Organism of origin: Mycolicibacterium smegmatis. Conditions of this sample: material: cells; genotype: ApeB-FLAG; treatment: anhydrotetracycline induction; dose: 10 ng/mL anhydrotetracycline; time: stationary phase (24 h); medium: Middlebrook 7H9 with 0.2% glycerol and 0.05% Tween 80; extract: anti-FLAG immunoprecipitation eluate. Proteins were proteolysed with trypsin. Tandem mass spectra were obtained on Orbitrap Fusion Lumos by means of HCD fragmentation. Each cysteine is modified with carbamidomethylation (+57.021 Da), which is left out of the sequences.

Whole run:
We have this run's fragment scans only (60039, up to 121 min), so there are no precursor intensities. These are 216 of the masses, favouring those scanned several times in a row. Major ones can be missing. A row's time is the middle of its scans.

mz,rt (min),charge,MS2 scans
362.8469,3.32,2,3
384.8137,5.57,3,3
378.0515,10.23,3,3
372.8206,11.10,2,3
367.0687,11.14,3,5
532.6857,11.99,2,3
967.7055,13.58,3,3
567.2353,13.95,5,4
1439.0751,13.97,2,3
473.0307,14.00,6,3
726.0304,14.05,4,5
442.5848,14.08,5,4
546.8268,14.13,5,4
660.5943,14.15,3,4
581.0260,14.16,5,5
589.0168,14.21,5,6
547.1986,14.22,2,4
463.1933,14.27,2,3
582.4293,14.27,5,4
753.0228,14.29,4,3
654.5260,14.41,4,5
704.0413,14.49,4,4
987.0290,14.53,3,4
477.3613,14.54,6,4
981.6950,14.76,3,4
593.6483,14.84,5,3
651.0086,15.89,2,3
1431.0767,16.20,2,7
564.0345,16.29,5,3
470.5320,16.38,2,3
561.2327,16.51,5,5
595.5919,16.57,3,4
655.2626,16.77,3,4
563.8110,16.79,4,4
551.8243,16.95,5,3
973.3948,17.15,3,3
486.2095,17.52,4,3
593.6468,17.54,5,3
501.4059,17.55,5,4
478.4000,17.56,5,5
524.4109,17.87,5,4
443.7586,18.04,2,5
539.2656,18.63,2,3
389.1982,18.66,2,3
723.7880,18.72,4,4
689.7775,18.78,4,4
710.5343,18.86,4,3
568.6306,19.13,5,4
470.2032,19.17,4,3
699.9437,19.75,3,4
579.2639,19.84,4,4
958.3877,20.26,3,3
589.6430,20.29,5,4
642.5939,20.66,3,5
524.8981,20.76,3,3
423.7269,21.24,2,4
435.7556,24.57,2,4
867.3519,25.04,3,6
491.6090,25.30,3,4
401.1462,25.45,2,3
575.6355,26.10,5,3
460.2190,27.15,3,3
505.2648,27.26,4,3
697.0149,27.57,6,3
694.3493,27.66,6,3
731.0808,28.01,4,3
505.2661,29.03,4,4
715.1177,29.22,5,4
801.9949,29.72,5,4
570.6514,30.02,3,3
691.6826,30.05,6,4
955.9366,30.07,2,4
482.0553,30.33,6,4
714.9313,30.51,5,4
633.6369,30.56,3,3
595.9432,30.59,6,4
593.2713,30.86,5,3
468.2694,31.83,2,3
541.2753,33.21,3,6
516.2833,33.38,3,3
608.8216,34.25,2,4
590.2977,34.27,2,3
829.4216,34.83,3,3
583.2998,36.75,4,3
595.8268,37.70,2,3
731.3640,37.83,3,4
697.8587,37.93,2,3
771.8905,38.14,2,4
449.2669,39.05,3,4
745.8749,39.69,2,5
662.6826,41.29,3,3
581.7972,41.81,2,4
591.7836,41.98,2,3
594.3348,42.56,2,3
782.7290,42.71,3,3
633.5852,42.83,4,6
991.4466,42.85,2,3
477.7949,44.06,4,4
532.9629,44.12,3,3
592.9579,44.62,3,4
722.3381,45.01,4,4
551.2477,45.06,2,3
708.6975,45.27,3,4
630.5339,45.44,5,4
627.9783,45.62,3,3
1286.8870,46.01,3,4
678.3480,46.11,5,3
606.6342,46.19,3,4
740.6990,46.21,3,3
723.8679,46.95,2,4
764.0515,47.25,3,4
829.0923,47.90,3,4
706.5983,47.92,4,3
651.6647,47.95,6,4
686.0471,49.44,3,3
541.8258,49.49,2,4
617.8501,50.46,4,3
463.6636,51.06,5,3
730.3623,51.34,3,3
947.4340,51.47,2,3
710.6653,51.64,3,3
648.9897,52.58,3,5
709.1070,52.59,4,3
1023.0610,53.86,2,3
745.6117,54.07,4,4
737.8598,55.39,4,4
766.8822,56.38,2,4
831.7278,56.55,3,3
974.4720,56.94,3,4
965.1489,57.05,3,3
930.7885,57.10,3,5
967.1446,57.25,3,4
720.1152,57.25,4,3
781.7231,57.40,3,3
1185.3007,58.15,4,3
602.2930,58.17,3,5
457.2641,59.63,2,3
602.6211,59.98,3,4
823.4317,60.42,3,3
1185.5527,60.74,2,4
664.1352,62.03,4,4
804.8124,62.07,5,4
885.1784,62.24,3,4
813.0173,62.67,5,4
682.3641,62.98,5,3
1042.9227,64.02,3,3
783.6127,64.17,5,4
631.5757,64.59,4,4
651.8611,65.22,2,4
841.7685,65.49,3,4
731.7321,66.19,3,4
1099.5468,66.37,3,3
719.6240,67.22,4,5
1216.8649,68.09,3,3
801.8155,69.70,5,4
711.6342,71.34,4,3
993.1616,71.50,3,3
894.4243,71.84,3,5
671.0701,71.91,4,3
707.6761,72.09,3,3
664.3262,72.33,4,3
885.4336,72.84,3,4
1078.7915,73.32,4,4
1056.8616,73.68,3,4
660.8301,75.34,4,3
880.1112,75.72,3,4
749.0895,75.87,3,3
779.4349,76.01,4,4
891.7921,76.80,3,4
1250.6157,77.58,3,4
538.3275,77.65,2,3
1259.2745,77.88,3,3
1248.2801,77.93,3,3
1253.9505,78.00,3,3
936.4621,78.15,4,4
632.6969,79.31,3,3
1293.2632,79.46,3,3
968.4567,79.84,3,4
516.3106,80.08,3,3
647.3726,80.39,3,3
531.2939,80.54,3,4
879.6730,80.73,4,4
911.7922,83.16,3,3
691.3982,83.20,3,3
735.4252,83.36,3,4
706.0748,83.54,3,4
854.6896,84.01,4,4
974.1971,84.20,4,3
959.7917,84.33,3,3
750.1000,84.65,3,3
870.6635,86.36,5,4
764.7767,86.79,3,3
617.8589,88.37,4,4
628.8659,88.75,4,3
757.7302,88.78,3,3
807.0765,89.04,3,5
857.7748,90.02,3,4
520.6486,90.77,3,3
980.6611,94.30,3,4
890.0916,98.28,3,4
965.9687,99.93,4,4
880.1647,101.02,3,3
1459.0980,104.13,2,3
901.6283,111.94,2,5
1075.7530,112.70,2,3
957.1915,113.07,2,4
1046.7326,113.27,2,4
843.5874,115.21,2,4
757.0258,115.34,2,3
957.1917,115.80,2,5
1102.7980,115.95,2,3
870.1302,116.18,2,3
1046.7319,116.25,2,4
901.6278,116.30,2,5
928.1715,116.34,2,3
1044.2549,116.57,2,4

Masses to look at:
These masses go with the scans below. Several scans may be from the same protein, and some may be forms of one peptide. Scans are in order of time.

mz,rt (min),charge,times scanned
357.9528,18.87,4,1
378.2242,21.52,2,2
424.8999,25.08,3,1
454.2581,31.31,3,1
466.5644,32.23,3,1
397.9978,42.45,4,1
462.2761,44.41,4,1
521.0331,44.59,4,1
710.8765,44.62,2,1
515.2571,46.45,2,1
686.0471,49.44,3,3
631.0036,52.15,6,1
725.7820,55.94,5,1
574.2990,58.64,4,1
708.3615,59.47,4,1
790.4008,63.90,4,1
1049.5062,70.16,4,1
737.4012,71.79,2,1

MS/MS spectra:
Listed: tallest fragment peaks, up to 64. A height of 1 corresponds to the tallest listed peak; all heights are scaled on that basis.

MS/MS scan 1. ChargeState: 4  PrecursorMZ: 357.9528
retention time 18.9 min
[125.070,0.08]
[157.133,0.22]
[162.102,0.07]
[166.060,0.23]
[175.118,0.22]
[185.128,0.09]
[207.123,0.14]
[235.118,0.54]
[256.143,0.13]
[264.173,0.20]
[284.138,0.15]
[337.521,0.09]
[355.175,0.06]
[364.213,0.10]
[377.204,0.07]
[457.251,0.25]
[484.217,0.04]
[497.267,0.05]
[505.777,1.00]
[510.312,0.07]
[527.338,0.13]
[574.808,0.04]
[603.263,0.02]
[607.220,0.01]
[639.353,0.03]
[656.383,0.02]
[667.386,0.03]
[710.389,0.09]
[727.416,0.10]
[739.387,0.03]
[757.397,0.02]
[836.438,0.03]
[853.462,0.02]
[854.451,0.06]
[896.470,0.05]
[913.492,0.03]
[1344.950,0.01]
Candidate: LAPHPWAEPVRR (confidence 99%)
Labelled peaks:
175.118,y1 +R
527.338,y4 +PVR
264.173,y4^2+
656.383,y5 +E
727.416,y6 +A
364.213,y6^2+
913.492,y7 +W
457.251,y7^2+
505.777,y8^2+ +P
337.521,y8^3+
185.128,b2 +LA
510.312,y4-NH3
639.353,y5-NH3
710.389,y6-NH3
896.470,y7-NH3
497.267,y8-NH3^2+
157.133,a2
207.123,int PH-CO
235.118,int PH
256.143,int PW-CO
284.138,int PW
355.175,int PWA
484.217,int PWAE

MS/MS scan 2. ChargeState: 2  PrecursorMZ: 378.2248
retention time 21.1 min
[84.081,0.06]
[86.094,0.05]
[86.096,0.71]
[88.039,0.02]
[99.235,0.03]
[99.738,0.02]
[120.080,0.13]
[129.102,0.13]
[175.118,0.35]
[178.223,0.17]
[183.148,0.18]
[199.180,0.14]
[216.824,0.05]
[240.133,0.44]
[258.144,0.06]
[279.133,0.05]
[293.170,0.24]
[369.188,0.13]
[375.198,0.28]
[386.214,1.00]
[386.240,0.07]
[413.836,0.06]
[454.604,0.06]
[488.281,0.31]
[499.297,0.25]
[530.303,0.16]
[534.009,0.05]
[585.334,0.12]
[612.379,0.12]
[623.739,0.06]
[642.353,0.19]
Candidate: LGPLAER (confidence 95%)
Labelled peaks:
175.118,y1 +R
375.198,y3 +AE
488.281,y4 +L
585.334,y5 +P
293.170,y5^2+
642.353,y6 +G
86.096,immonium L/I

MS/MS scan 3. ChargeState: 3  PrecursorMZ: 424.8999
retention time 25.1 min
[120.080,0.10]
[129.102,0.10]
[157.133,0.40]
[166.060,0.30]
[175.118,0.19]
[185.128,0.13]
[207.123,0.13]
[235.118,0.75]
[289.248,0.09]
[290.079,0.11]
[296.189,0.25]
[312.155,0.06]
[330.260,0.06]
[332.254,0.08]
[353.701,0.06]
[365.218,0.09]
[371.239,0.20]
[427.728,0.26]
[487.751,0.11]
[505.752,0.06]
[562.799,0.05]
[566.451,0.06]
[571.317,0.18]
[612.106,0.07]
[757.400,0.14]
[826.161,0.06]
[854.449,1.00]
Against scan 1, the neutral mass is about 156.10 Da lighter. Recurring here: that scan's b2 and y1. Shifted by that mass, divided by the ion's charge: scan 1's y4 to 371.239 (y3 here), y6 to 571.317 (y5 here), y7 to 757.400 (y6 here), y8^2+ to 427.728 (y7^2+ here).
Candidate: LAPHPWAEPVR (confidence 99%)
Labelled peaks:
175.118,y1 +R
371.239,y3 +PV
571.317,y5 +AE
757.400,y6 +W
854.449,y7 +P
427.728,y7^2+
185.128,b2 +LA
157.133,a2
207.123,int PH-CO
235.118,int PH

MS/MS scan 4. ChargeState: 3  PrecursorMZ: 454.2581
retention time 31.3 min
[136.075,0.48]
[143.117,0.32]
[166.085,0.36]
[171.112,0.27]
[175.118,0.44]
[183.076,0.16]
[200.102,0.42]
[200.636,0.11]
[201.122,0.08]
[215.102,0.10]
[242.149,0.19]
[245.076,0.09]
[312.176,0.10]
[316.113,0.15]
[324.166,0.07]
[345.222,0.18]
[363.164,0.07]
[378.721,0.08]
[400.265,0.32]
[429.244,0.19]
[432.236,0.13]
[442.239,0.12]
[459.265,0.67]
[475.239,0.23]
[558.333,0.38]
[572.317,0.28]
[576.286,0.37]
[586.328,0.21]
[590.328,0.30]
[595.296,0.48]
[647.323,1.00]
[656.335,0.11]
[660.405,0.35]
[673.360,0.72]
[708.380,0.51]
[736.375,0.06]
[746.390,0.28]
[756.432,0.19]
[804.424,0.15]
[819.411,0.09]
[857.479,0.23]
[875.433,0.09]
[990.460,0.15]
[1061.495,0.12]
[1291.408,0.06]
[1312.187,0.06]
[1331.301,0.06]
Candidate: YGLAVTGIADPKR (confidence 90%)
Labelled peaks:
175.118,y1 +R
400.265,y3 +PK
200.636,y3^2+
586.328,y5 +AD
756.432,y7 +GI
378.721,y7^2+
857.479,y8 +T
429.244,y8^2+
136.075,immonium Y
Probably mixed in: VKGGFTVDVNGIR/3 at m/z 454.59, with y3 345.222, y4 459.265, y5 558.333, b6 590.328, y6 673.360, b8 804.424

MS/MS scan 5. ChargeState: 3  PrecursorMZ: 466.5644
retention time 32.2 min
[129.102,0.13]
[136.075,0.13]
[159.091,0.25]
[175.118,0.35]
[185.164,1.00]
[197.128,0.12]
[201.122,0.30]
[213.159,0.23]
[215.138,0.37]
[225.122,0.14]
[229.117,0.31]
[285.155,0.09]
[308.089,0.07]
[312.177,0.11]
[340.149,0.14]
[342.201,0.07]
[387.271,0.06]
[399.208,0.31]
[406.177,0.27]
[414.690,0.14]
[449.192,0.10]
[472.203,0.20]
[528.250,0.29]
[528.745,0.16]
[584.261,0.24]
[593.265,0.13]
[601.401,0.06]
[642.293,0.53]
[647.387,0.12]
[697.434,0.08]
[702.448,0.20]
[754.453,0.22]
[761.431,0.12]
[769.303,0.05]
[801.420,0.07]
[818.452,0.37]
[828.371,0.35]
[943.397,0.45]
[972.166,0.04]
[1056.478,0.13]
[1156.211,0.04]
Candidate: IVELDWNESHR (confidence 99%)
Labelled peaks:
175.118,y1 +R
312.177,y2 +H
399.208,y3 +S
528.250,y4 +E
642.293,y5 +N
828.371,y6 +W
414.690,y6^2+
943.397,y7 +D
472.203,y7^2+
1056.478,y8 +L
528.745,y8^2+
593.265,y9^2+ +E
213.159,b2 +IV
342.201,b3 +E
406.177,y6-NH3^2+
584.261,y9-H2O^2+
185.164,a2
201.122,int VE-CO
229.117,int VE
159.091,immonium W
Probably mixed in: IGNLM[+15.9949]LVR/2 at m/z 466.27, with b3 285.155, y3 387.271, y5 647.387, y6 761.431, y7 818.452

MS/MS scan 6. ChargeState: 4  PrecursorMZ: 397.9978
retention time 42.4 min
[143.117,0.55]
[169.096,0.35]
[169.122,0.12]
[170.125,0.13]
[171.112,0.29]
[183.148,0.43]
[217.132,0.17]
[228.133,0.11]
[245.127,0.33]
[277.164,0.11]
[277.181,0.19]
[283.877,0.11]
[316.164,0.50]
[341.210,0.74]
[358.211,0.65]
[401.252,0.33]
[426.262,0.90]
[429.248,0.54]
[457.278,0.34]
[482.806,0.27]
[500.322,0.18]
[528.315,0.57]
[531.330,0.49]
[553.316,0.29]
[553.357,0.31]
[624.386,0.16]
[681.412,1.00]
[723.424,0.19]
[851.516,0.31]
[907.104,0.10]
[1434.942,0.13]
Candidate: APFLVPLGIGAHLRK (confidence 98%)
Labelled peaks:
553.357,y4
277.181,y4^2+
624.386,y5 +A
681.412,y6 +G
341.210,y6^2+
851.516,y8 +GI
426.262,y8^2+
482.806,y9^2+ +L
531.330,y10^2+ +P
169.096,b2 +AP
316.164,b3 +F
429.248,b4 +L
528.315,b5 +V
401.252,a4
500.322,a5
143.117,int LG-CO
171.112,int LG
217.132,int PF-CO
228.133,int GIG
245.127,int PF
358.211,int PFL
457.278,int PFLV

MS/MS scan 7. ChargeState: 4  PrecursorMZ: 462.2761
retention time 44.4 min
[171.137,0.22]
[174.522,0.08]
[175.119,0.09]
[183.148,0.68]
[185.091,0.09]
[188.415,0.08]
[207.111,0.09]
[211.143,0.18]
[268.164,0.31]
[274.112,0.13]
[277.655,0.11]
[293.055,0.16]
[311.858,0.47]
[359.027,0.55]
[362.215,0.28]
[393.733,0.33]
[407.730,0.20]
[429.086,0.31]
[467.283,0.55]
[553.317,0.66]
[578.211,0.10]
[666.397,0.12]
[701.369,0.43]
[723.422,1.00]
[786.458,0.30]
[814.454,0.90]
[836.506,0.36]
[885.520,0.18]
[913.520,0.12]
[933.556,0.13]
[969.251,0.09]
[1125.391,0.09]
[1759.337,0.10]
Candidate: TQRAPFLVPLGIGAHLR (confidence 99%)
Labelled peaks:
175.119,y1 +R
553.317,y5
666.397,y6 +I
723.422,y7 +G
362.215,y7^2+
836.506,y8 +L
933.556,y9 +P
467.283,y9^2+
311.858,y9^3+
277.655,b5^2+
701.369,b6 +F
814.454,b7 +L
407.730,b7^2+
913.520,b8 +V
786.458,a7
885.520,a8
183.148,int PL-CO
211.143,int PL
268.164,int PLG

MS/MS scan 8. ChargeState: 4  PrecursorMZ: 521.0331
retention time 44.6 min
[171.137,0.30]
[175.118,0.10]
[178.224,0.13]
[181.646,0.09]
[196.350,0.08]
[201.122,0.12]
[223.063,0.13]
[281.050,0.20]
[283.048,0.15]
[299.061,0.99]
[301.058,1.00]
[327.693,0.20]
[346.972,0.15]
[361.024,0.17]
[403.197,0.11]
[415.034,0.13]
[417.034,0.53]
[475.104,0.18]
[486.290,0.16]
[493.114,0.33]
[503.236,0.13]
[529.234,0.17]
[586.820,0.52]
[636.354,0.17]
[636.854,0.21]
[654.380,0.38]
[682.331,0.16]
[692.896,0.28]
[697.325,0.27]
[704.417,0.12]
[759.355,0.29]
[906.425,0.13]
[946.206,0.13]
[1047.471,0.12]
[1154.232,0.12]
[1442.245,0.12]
Candidate: ARGEDPALVDALLAADTARR (confidence 90%)
Labelled peaks:
175.118,y1 +R
586.820,y11^2+
636.354,y12^2+ +V
692.896,y13^2+ +L
529.234,b5
697.325,b7 +PA
636.854,y12^2+ isotope

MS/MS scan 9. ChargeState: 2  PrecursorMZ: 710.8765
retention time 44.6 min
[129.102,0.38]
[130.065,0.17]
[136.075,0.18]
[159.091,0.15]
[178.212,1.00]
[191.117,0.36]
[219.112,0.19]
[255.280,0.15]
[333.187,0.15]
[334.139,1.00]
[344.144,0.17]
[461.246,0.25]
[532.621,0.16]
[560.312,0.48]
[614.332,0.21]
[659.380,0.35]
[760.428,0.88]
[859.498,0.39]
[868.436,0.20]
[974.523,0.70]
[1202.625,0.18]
Candidate: FADLDVTVVQTGR (confidence 99%)
Labelled peaks:
333.187,y3 +TGR
461.246,y4 +Q
560.312,y5 +V
659.380,y6 +V
760.428,y7 +T
859.498,y8 +V
974.523,y9 +D
1202.625,y11 +DL
219.112,b2 +FA
334.139,b3 +D
191.117,a2
344.144,int DLD

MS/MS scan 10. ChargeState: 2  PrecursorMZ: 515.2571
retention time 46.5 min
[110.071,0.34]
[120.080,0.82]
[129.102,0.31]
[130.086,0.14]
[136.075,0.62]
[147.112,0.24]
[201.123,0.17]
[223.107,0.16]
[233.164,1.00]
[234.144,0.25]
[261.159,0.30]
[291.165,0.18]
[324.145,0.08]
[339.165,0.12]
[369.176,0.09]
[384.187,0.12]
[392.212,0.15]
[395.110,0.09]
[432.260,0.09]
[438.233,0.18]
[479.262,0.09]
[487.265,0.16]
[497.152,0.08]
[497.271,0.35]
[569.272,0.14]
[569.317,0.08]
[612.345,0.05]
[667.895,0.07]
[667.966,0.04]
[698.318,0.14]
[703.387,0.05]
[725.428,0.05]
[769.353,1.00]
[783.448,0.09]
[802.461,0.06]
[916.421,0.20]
Candidate: LFAEMFGSK (confidence 99%)
Labelled peaks:
147.112,y1 +K
234.144,y2 +S
291.165,y3 +G
438.233,y4 +F
569.272,y5 +M
698.318,y6 +E
769.353,y7 +A
916.421,y8 +F
261.159,b2 +LF
129.102,y1-H2O
130.086,y1-NH3
233.164,a2
120.080,immonium F

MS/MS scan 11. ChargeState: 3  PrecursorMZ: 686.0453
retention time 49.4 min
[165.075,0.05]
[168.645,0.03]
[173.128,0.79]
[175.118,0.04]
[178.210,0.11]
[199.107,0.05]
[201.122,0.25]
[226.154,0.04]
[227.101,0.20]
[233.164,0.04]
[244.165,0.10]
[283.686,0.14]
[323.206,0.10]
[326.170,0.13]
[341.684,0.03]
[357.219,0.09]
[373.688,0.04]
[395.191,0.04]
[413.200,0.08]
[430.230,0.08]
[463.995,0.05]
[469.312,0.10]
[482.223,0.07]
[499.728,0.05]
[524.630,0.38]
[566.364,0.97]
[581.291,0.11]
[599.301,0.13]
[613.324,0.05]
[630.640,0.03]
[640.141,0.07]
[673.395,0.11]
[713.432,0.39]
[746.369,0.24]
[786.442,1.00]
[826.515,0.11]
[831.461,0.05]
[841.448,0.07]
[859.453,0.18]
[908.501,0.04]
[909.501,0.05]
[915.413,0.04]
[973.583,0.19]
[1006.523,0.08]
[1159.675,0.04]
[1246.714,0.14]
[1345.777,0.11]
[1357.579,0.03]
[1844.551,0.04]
Candidate: not identified

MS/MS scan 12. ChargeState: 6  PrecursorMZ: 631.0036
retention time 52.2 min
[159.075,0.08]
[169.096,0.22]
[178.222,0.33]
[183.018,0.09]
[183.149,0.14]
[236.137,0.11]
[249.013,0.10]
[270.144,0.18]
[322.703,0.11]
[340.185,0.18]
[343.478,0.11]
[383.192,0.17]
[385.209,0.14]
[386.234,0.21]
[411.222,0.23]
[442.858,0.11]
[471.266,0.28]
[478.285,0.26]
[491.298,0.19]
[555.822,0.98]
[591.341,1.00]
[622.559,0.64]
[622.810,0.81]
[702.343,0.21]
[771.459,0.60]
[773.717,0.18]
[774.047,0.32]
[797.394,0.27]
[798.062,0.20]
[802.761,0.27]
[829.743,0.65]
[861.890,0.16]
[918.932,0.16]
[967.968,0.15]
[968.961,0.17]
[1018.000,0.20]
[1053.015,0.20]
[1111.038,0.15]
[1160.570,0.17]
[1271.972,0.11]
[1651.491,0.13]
Candidate: RLHAPPVPLEALPAVDAVVISHDHYDHLDIDTVR (confidence 90%)
Labelled peaks:
861.890,y14^2+
967.968,y16^2+ +VI
1053.015,y18^2+ +AV
702.343,y18^3+
773.717,y20^3+ +VD
797.394,y21^3+ +A
829.743,y22^3+ +P
478.285,b4
771.459,b7 +PPV
386.234,b7^2+
491.298,b9^2+ +PL
555.822,b10^2+ +E
591.341,b11^2+ +A
169.096,int AP
340.185,int PLE
383.192,int PAVD
385.209,int VDAV
411.222,int PLEA
774.047,y20^3+ isotope

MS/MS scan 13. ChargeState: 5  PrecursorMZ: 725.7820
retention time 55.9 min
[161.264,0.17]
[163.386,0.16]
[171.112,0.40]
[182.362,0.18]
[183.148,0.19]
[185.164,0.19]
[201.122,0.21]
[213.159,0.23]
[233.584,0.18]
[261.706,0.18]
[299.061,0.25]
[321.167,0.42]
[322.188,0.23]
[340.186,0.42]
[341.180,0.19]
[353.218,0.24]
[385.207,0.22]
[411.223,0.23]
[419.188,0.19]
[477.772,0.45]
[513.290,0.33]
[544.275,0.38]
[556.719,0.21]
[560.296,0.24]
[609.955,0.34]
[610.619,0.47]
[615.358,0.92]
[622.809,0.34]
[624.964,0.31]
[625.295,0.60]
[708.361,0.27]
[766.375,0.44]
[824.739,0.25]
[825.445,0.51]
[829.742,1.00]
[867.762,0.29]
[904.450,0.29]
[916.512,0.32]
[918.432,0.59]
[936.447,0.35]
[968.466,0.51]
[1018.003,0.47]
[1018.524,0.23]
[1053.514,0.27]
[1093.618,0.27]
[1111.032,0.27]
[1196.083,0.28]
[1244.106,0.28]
Relative to scan 12, the neutral mass is about 156.10 Da lighter. The peaks in common include scan 12's y22^3+. Moved by the same mass, divided by the ion's charge: that scan's b4 to 322.188 (b3 here), b7 to 615.358 (b6 here), b10^2+ to 477.772 (b9^2+ here), b11^2+ to 513.290 (b10^2+ here).
Candidate: LHAPPVPLEALPAVDAVVISHDHYDHLDIDTVR (confidence 60%)
Labelled peaks:
918.432,y15^2+
1244.106,y22^2+
829.742,y22^3+
322.188,b3 +LHA
615.358,b6 +PPV
477.772,b9^2+ +PLE
513.290,b10^2+ +A
340.186,int PLE
353.218,int ALPA
385.207,int VDAV
411.223,int PLEA

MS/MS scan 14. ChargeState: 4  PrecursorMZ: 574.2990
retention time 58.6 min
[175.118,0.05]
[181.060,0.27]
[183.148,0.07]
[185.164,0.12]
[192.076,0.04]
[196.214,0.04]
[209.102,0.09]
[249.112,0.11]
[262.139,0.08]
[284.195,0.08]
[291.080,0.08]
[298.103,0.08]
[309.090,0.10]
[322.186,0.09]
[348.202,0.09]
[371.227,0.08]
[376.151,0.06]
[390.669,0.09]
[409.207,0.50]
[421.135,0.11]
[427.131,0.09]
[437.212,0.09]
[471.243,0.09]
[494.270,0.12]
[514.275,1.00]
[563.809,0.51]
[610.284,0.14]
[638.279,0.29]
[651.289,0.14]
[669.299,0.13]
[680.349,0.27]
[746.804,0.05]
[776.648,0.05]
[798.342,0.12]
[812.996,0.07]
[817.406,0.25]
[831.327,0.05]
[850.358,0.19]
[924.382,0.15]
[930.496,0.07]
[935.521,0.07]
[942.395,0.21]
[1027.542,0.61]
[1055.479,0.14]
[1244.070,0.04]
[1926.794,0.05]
Candidate: AHLDMTESGLLVPIHWATFR (confidence 99%)
Labelled peaks:
175.118,y1 +R
494.270,y4 +ATF
680.349,y5 +W
817.406,y6 +H
409.207,y6^2+
930.496,y7 +I
1027.542,y8 +P
514.275,y8^2+
563.809,y9^2+ +V
209.102,b2 +AH
322.186,b3 +L
437.212,b4 +D
669.299,b6 +MT
798.342,b7 +E
942.395,b9 +SG
1055.479,b10 +L
651.289,b6-H2O
390.669,b7-H2O^2+
924.382,b9-H2O
284.195,int GLL
348.202,int PIH
371.227,int SGLL

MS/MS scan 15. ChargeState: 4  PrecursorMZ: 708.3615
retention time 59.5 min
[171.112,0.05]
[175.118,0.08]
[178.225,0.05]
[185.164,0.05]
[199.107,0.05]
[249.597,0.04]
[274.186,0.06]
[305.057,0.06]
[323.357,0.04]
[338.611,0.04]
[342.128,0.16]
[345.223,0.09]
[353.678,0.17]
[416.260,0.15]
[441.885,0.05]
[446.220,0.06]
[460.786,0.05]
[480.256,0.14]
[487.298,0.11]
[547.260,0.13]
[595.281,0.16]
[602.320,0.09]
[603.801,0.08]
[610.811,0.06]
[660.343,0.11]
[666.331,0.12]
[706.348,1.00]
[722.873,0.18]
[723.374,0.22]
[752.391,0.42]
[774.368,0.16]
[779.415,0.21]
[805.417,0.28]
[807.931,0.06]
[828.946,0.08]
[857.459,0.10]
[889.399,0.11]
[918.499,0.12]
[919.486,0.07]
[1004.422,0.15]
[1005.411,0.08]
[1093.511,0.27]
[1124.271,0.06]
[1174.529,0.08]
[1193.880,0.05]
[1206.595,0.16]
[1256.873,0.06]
Candidate: GLTHADPKDPLGELLVGLDDGDDAAAVR (confidence 99%)
Labelled peaks:
175.118,y1 +R
274.186,y2 +V
345.223,y3 +A
416.260,y4 +A
487.298,y5 +A
602.320,y6 +D
774.368,y8 +GD
889.399,y9 +D
1004.422,y10 +D
1174.529,y12 +GL
171.112,b2 +GL
480.256,b5 +THA
595.281,b6 +D
666.331,b13^2+
722.873,b14^2+ +L
779.415,b15^2+ +L
828.946,b16^2+ +V
857.459,b17^2+ +G
723.374,b14^2+ isotope
Probably mixed in: SSIHDLVPEDILVPEGFTR/3 at m/z 708.71, with y6 706.348, b7 752.391, y7 805.417, y8 918.499, b10 1093.511, b11 1206.595

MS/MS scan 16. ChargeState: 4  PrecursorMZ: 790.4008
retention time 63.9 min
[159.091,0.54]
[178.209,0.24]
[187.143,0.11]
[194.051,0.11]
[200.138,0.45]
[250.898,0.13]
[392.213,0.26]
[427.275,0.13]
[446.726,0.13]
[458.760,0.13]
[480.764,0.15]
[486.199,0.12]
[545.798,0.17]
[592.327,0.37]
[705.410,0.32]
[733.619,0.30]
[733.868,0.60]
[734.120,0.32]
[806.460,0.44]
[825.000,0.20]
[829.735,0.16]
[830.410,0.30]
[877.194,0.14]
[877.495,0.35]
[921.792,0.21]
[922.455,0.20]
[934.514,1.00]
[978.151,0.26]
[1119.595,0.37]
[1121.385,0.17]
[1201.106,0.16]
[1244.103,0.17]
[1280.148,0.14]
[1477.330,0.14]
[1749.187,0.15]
Candidate: unknown

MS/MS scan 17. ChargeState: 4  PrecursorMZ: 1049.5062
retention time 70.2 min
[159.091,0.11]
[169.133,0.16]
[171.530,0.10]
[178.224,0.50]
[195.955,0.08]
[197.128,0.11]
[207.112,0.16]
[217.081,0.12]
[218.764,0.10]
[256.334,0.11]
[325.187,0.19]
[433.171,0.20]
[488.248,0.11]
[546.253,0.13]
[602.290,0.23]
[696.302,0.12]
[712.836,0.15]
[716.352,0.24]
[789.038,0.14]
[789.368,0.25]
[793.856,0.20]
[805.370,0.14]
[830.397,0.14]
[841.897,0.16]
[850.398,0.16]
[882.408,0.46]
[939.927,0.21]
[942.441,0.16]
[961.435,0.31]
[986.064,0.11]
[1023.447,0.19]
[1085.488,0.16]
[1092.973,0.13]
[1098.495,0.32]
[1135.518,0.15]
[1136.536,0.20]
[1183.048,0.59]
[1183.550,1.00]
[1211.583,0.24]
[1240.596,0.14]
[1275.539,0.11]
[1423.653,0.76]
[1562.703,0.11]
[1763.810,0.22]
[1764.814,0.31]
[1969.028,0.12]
Candidate: SFSEIGSEHGPFDLTLLPVGAYNPGWPDIHMNPEESVR (confidence 90%)
Labelled peaks:
716.352,y6
830.397,y7 +N
961.435,y8 +M
1098.495,y9 +H
1211.583,y10 +I
1423.653,y12 +PD
805.370,y13^2+ +W
1763.810,y15 +PG
882.408,y15^2+
1183.048,y21^2+
789.038,y21^3+
433.171,b4-H2O
546.253,b5-H2O
793.856,b15-H2O^2+
850.398,b16-H2O^2+
207.112,a2
169.133,int PV-CO
197.128,int PV
217.081,int SE
325.187,int PVGA
488.248,int PVGAY
602.290,int PVGAYN
159.091,immonium W
789.368,y21^3+ isotope
1183.550,y21^2+ isotope
1764.814,y15 isotope

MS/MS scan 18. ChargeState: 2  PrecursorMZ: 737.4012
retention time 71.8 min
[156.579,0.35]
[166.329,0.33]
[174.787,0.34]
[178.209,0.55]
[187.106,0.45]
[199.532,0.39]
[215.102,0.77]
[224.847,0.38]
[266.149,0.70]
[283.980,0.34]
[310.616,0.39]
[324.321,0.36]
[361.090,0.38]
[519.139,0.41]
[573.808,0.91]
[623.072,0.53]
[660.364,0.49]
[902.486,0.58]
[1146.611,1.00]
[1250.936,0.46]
Candidate: DVLPFELAAETLR (confidence 90%)
Labelled peaks:
660.364,y6
902.486,y8 +EL
1146.611,y10 +PF
573.808,y10^2+
215.102,b2 +DV
187.106,a2

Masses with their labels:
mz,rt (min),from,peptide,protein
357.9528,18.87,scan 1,LAPHPWAEPVRR,Zn-dependent hydrolase of the beta-lactamase fold-like protein (I7FSV3)
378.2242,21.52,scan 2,LGPLAER,"Glycosyl transferase, WecB/TagA/CpsF family (I7GFX3)"
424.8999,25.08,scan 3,LAPHPWAEPVR,Zn-dependent hydrolase of the beta-lactamase fold-like protein (I7FSV3)
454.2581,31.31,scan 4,YGLAVTGIADPKR,selD
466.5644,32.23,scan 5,IVELDWNESHR,Zn-dependent hydrolase of the beta-lactamase fold-like protein (I7FSV3)
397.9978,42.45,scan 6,APFLVPLGIGAHLRK,Zn-dependent hydrolase of the beta-lactamase fold-like protein (I7FSV3)
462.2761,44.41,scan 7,TQRAPFLVPLGIGAHLR,Zn-dependent hydrolase of the beta-lactamase fold-like protein (I7FSV3)
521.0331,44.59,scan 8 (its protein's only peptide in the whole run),ARGEDPALVDALLAADTARR,serS (rests on one peptide)
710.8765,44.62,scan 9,FADLDVTVVQTGR,"Glycosyl transferase, WecB/TagA/CpsF family (I7GFX3)"
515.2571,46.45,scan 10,LFAEMFGSK,Zn-dependent hydrolase of the beta-lactamase fold-like protein (I7FSV3)
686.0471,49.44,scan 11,unknown,-
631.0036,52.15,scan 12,RLHAPPVPLEALPAVDAVVISHDHYDHLDIDTVR,Zn-dependent hydrolase of the beta-lactamase fold-like protein (I7FSV3)
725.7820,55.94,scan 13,LHAPPVPLEALPAVDAVVISHDHYDHLDIDTVR (uncertain),"Zn-dependent hydrolase of the beta-lactamase fold-like protein (I7FSV3), if the peptide is right"
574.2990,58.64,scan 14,AHLDMTESGLLVPIHWATFR,Zn-dependent hydrolase of the beta-lactamase fold-like protein (I7FSV3)
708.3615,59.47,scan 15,GLTHADPKDPLGELLVGLDDGDDAAAVR,selD
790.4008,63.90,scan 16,unknown,-
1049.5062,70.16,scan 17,SFSEIGSEHGPFDLTLLPVGAYNPGWPDIHMNPEESVR,Zn-dependent hydrolase of the beta-lactamase fold-like protein (I7FSV3)
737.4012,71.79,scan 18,DVLPFELAAETLR,selD

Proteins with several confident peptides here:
- Scans 1, 3, 5, 6, 7, 10, 12, 14 and 17: 9 peptides of Zn-dependent hydrolase of the beta-lactamase fold-like protein (MSMEI_5488, I7FSV3). These scans cover residues 74-82, 146-179, 184-201, 209-219 and 268-337 of its 371 residues. Scan 13 may belong here too.
- Scans 2 and 9: 2 peptides of Glycosyl transferase, WecB/TagA/CpsF family (MSMEI_5801, I7GFX3). These scans cover residues 68-80 and 170-176 of its 317 residues.
- Scans 4, 15 and 18: 3 peptides of Selenide, water dikinase (selD, I7G6L5). These scans cover residues 32-59, 114-126 and 152-164 of its 333 residues.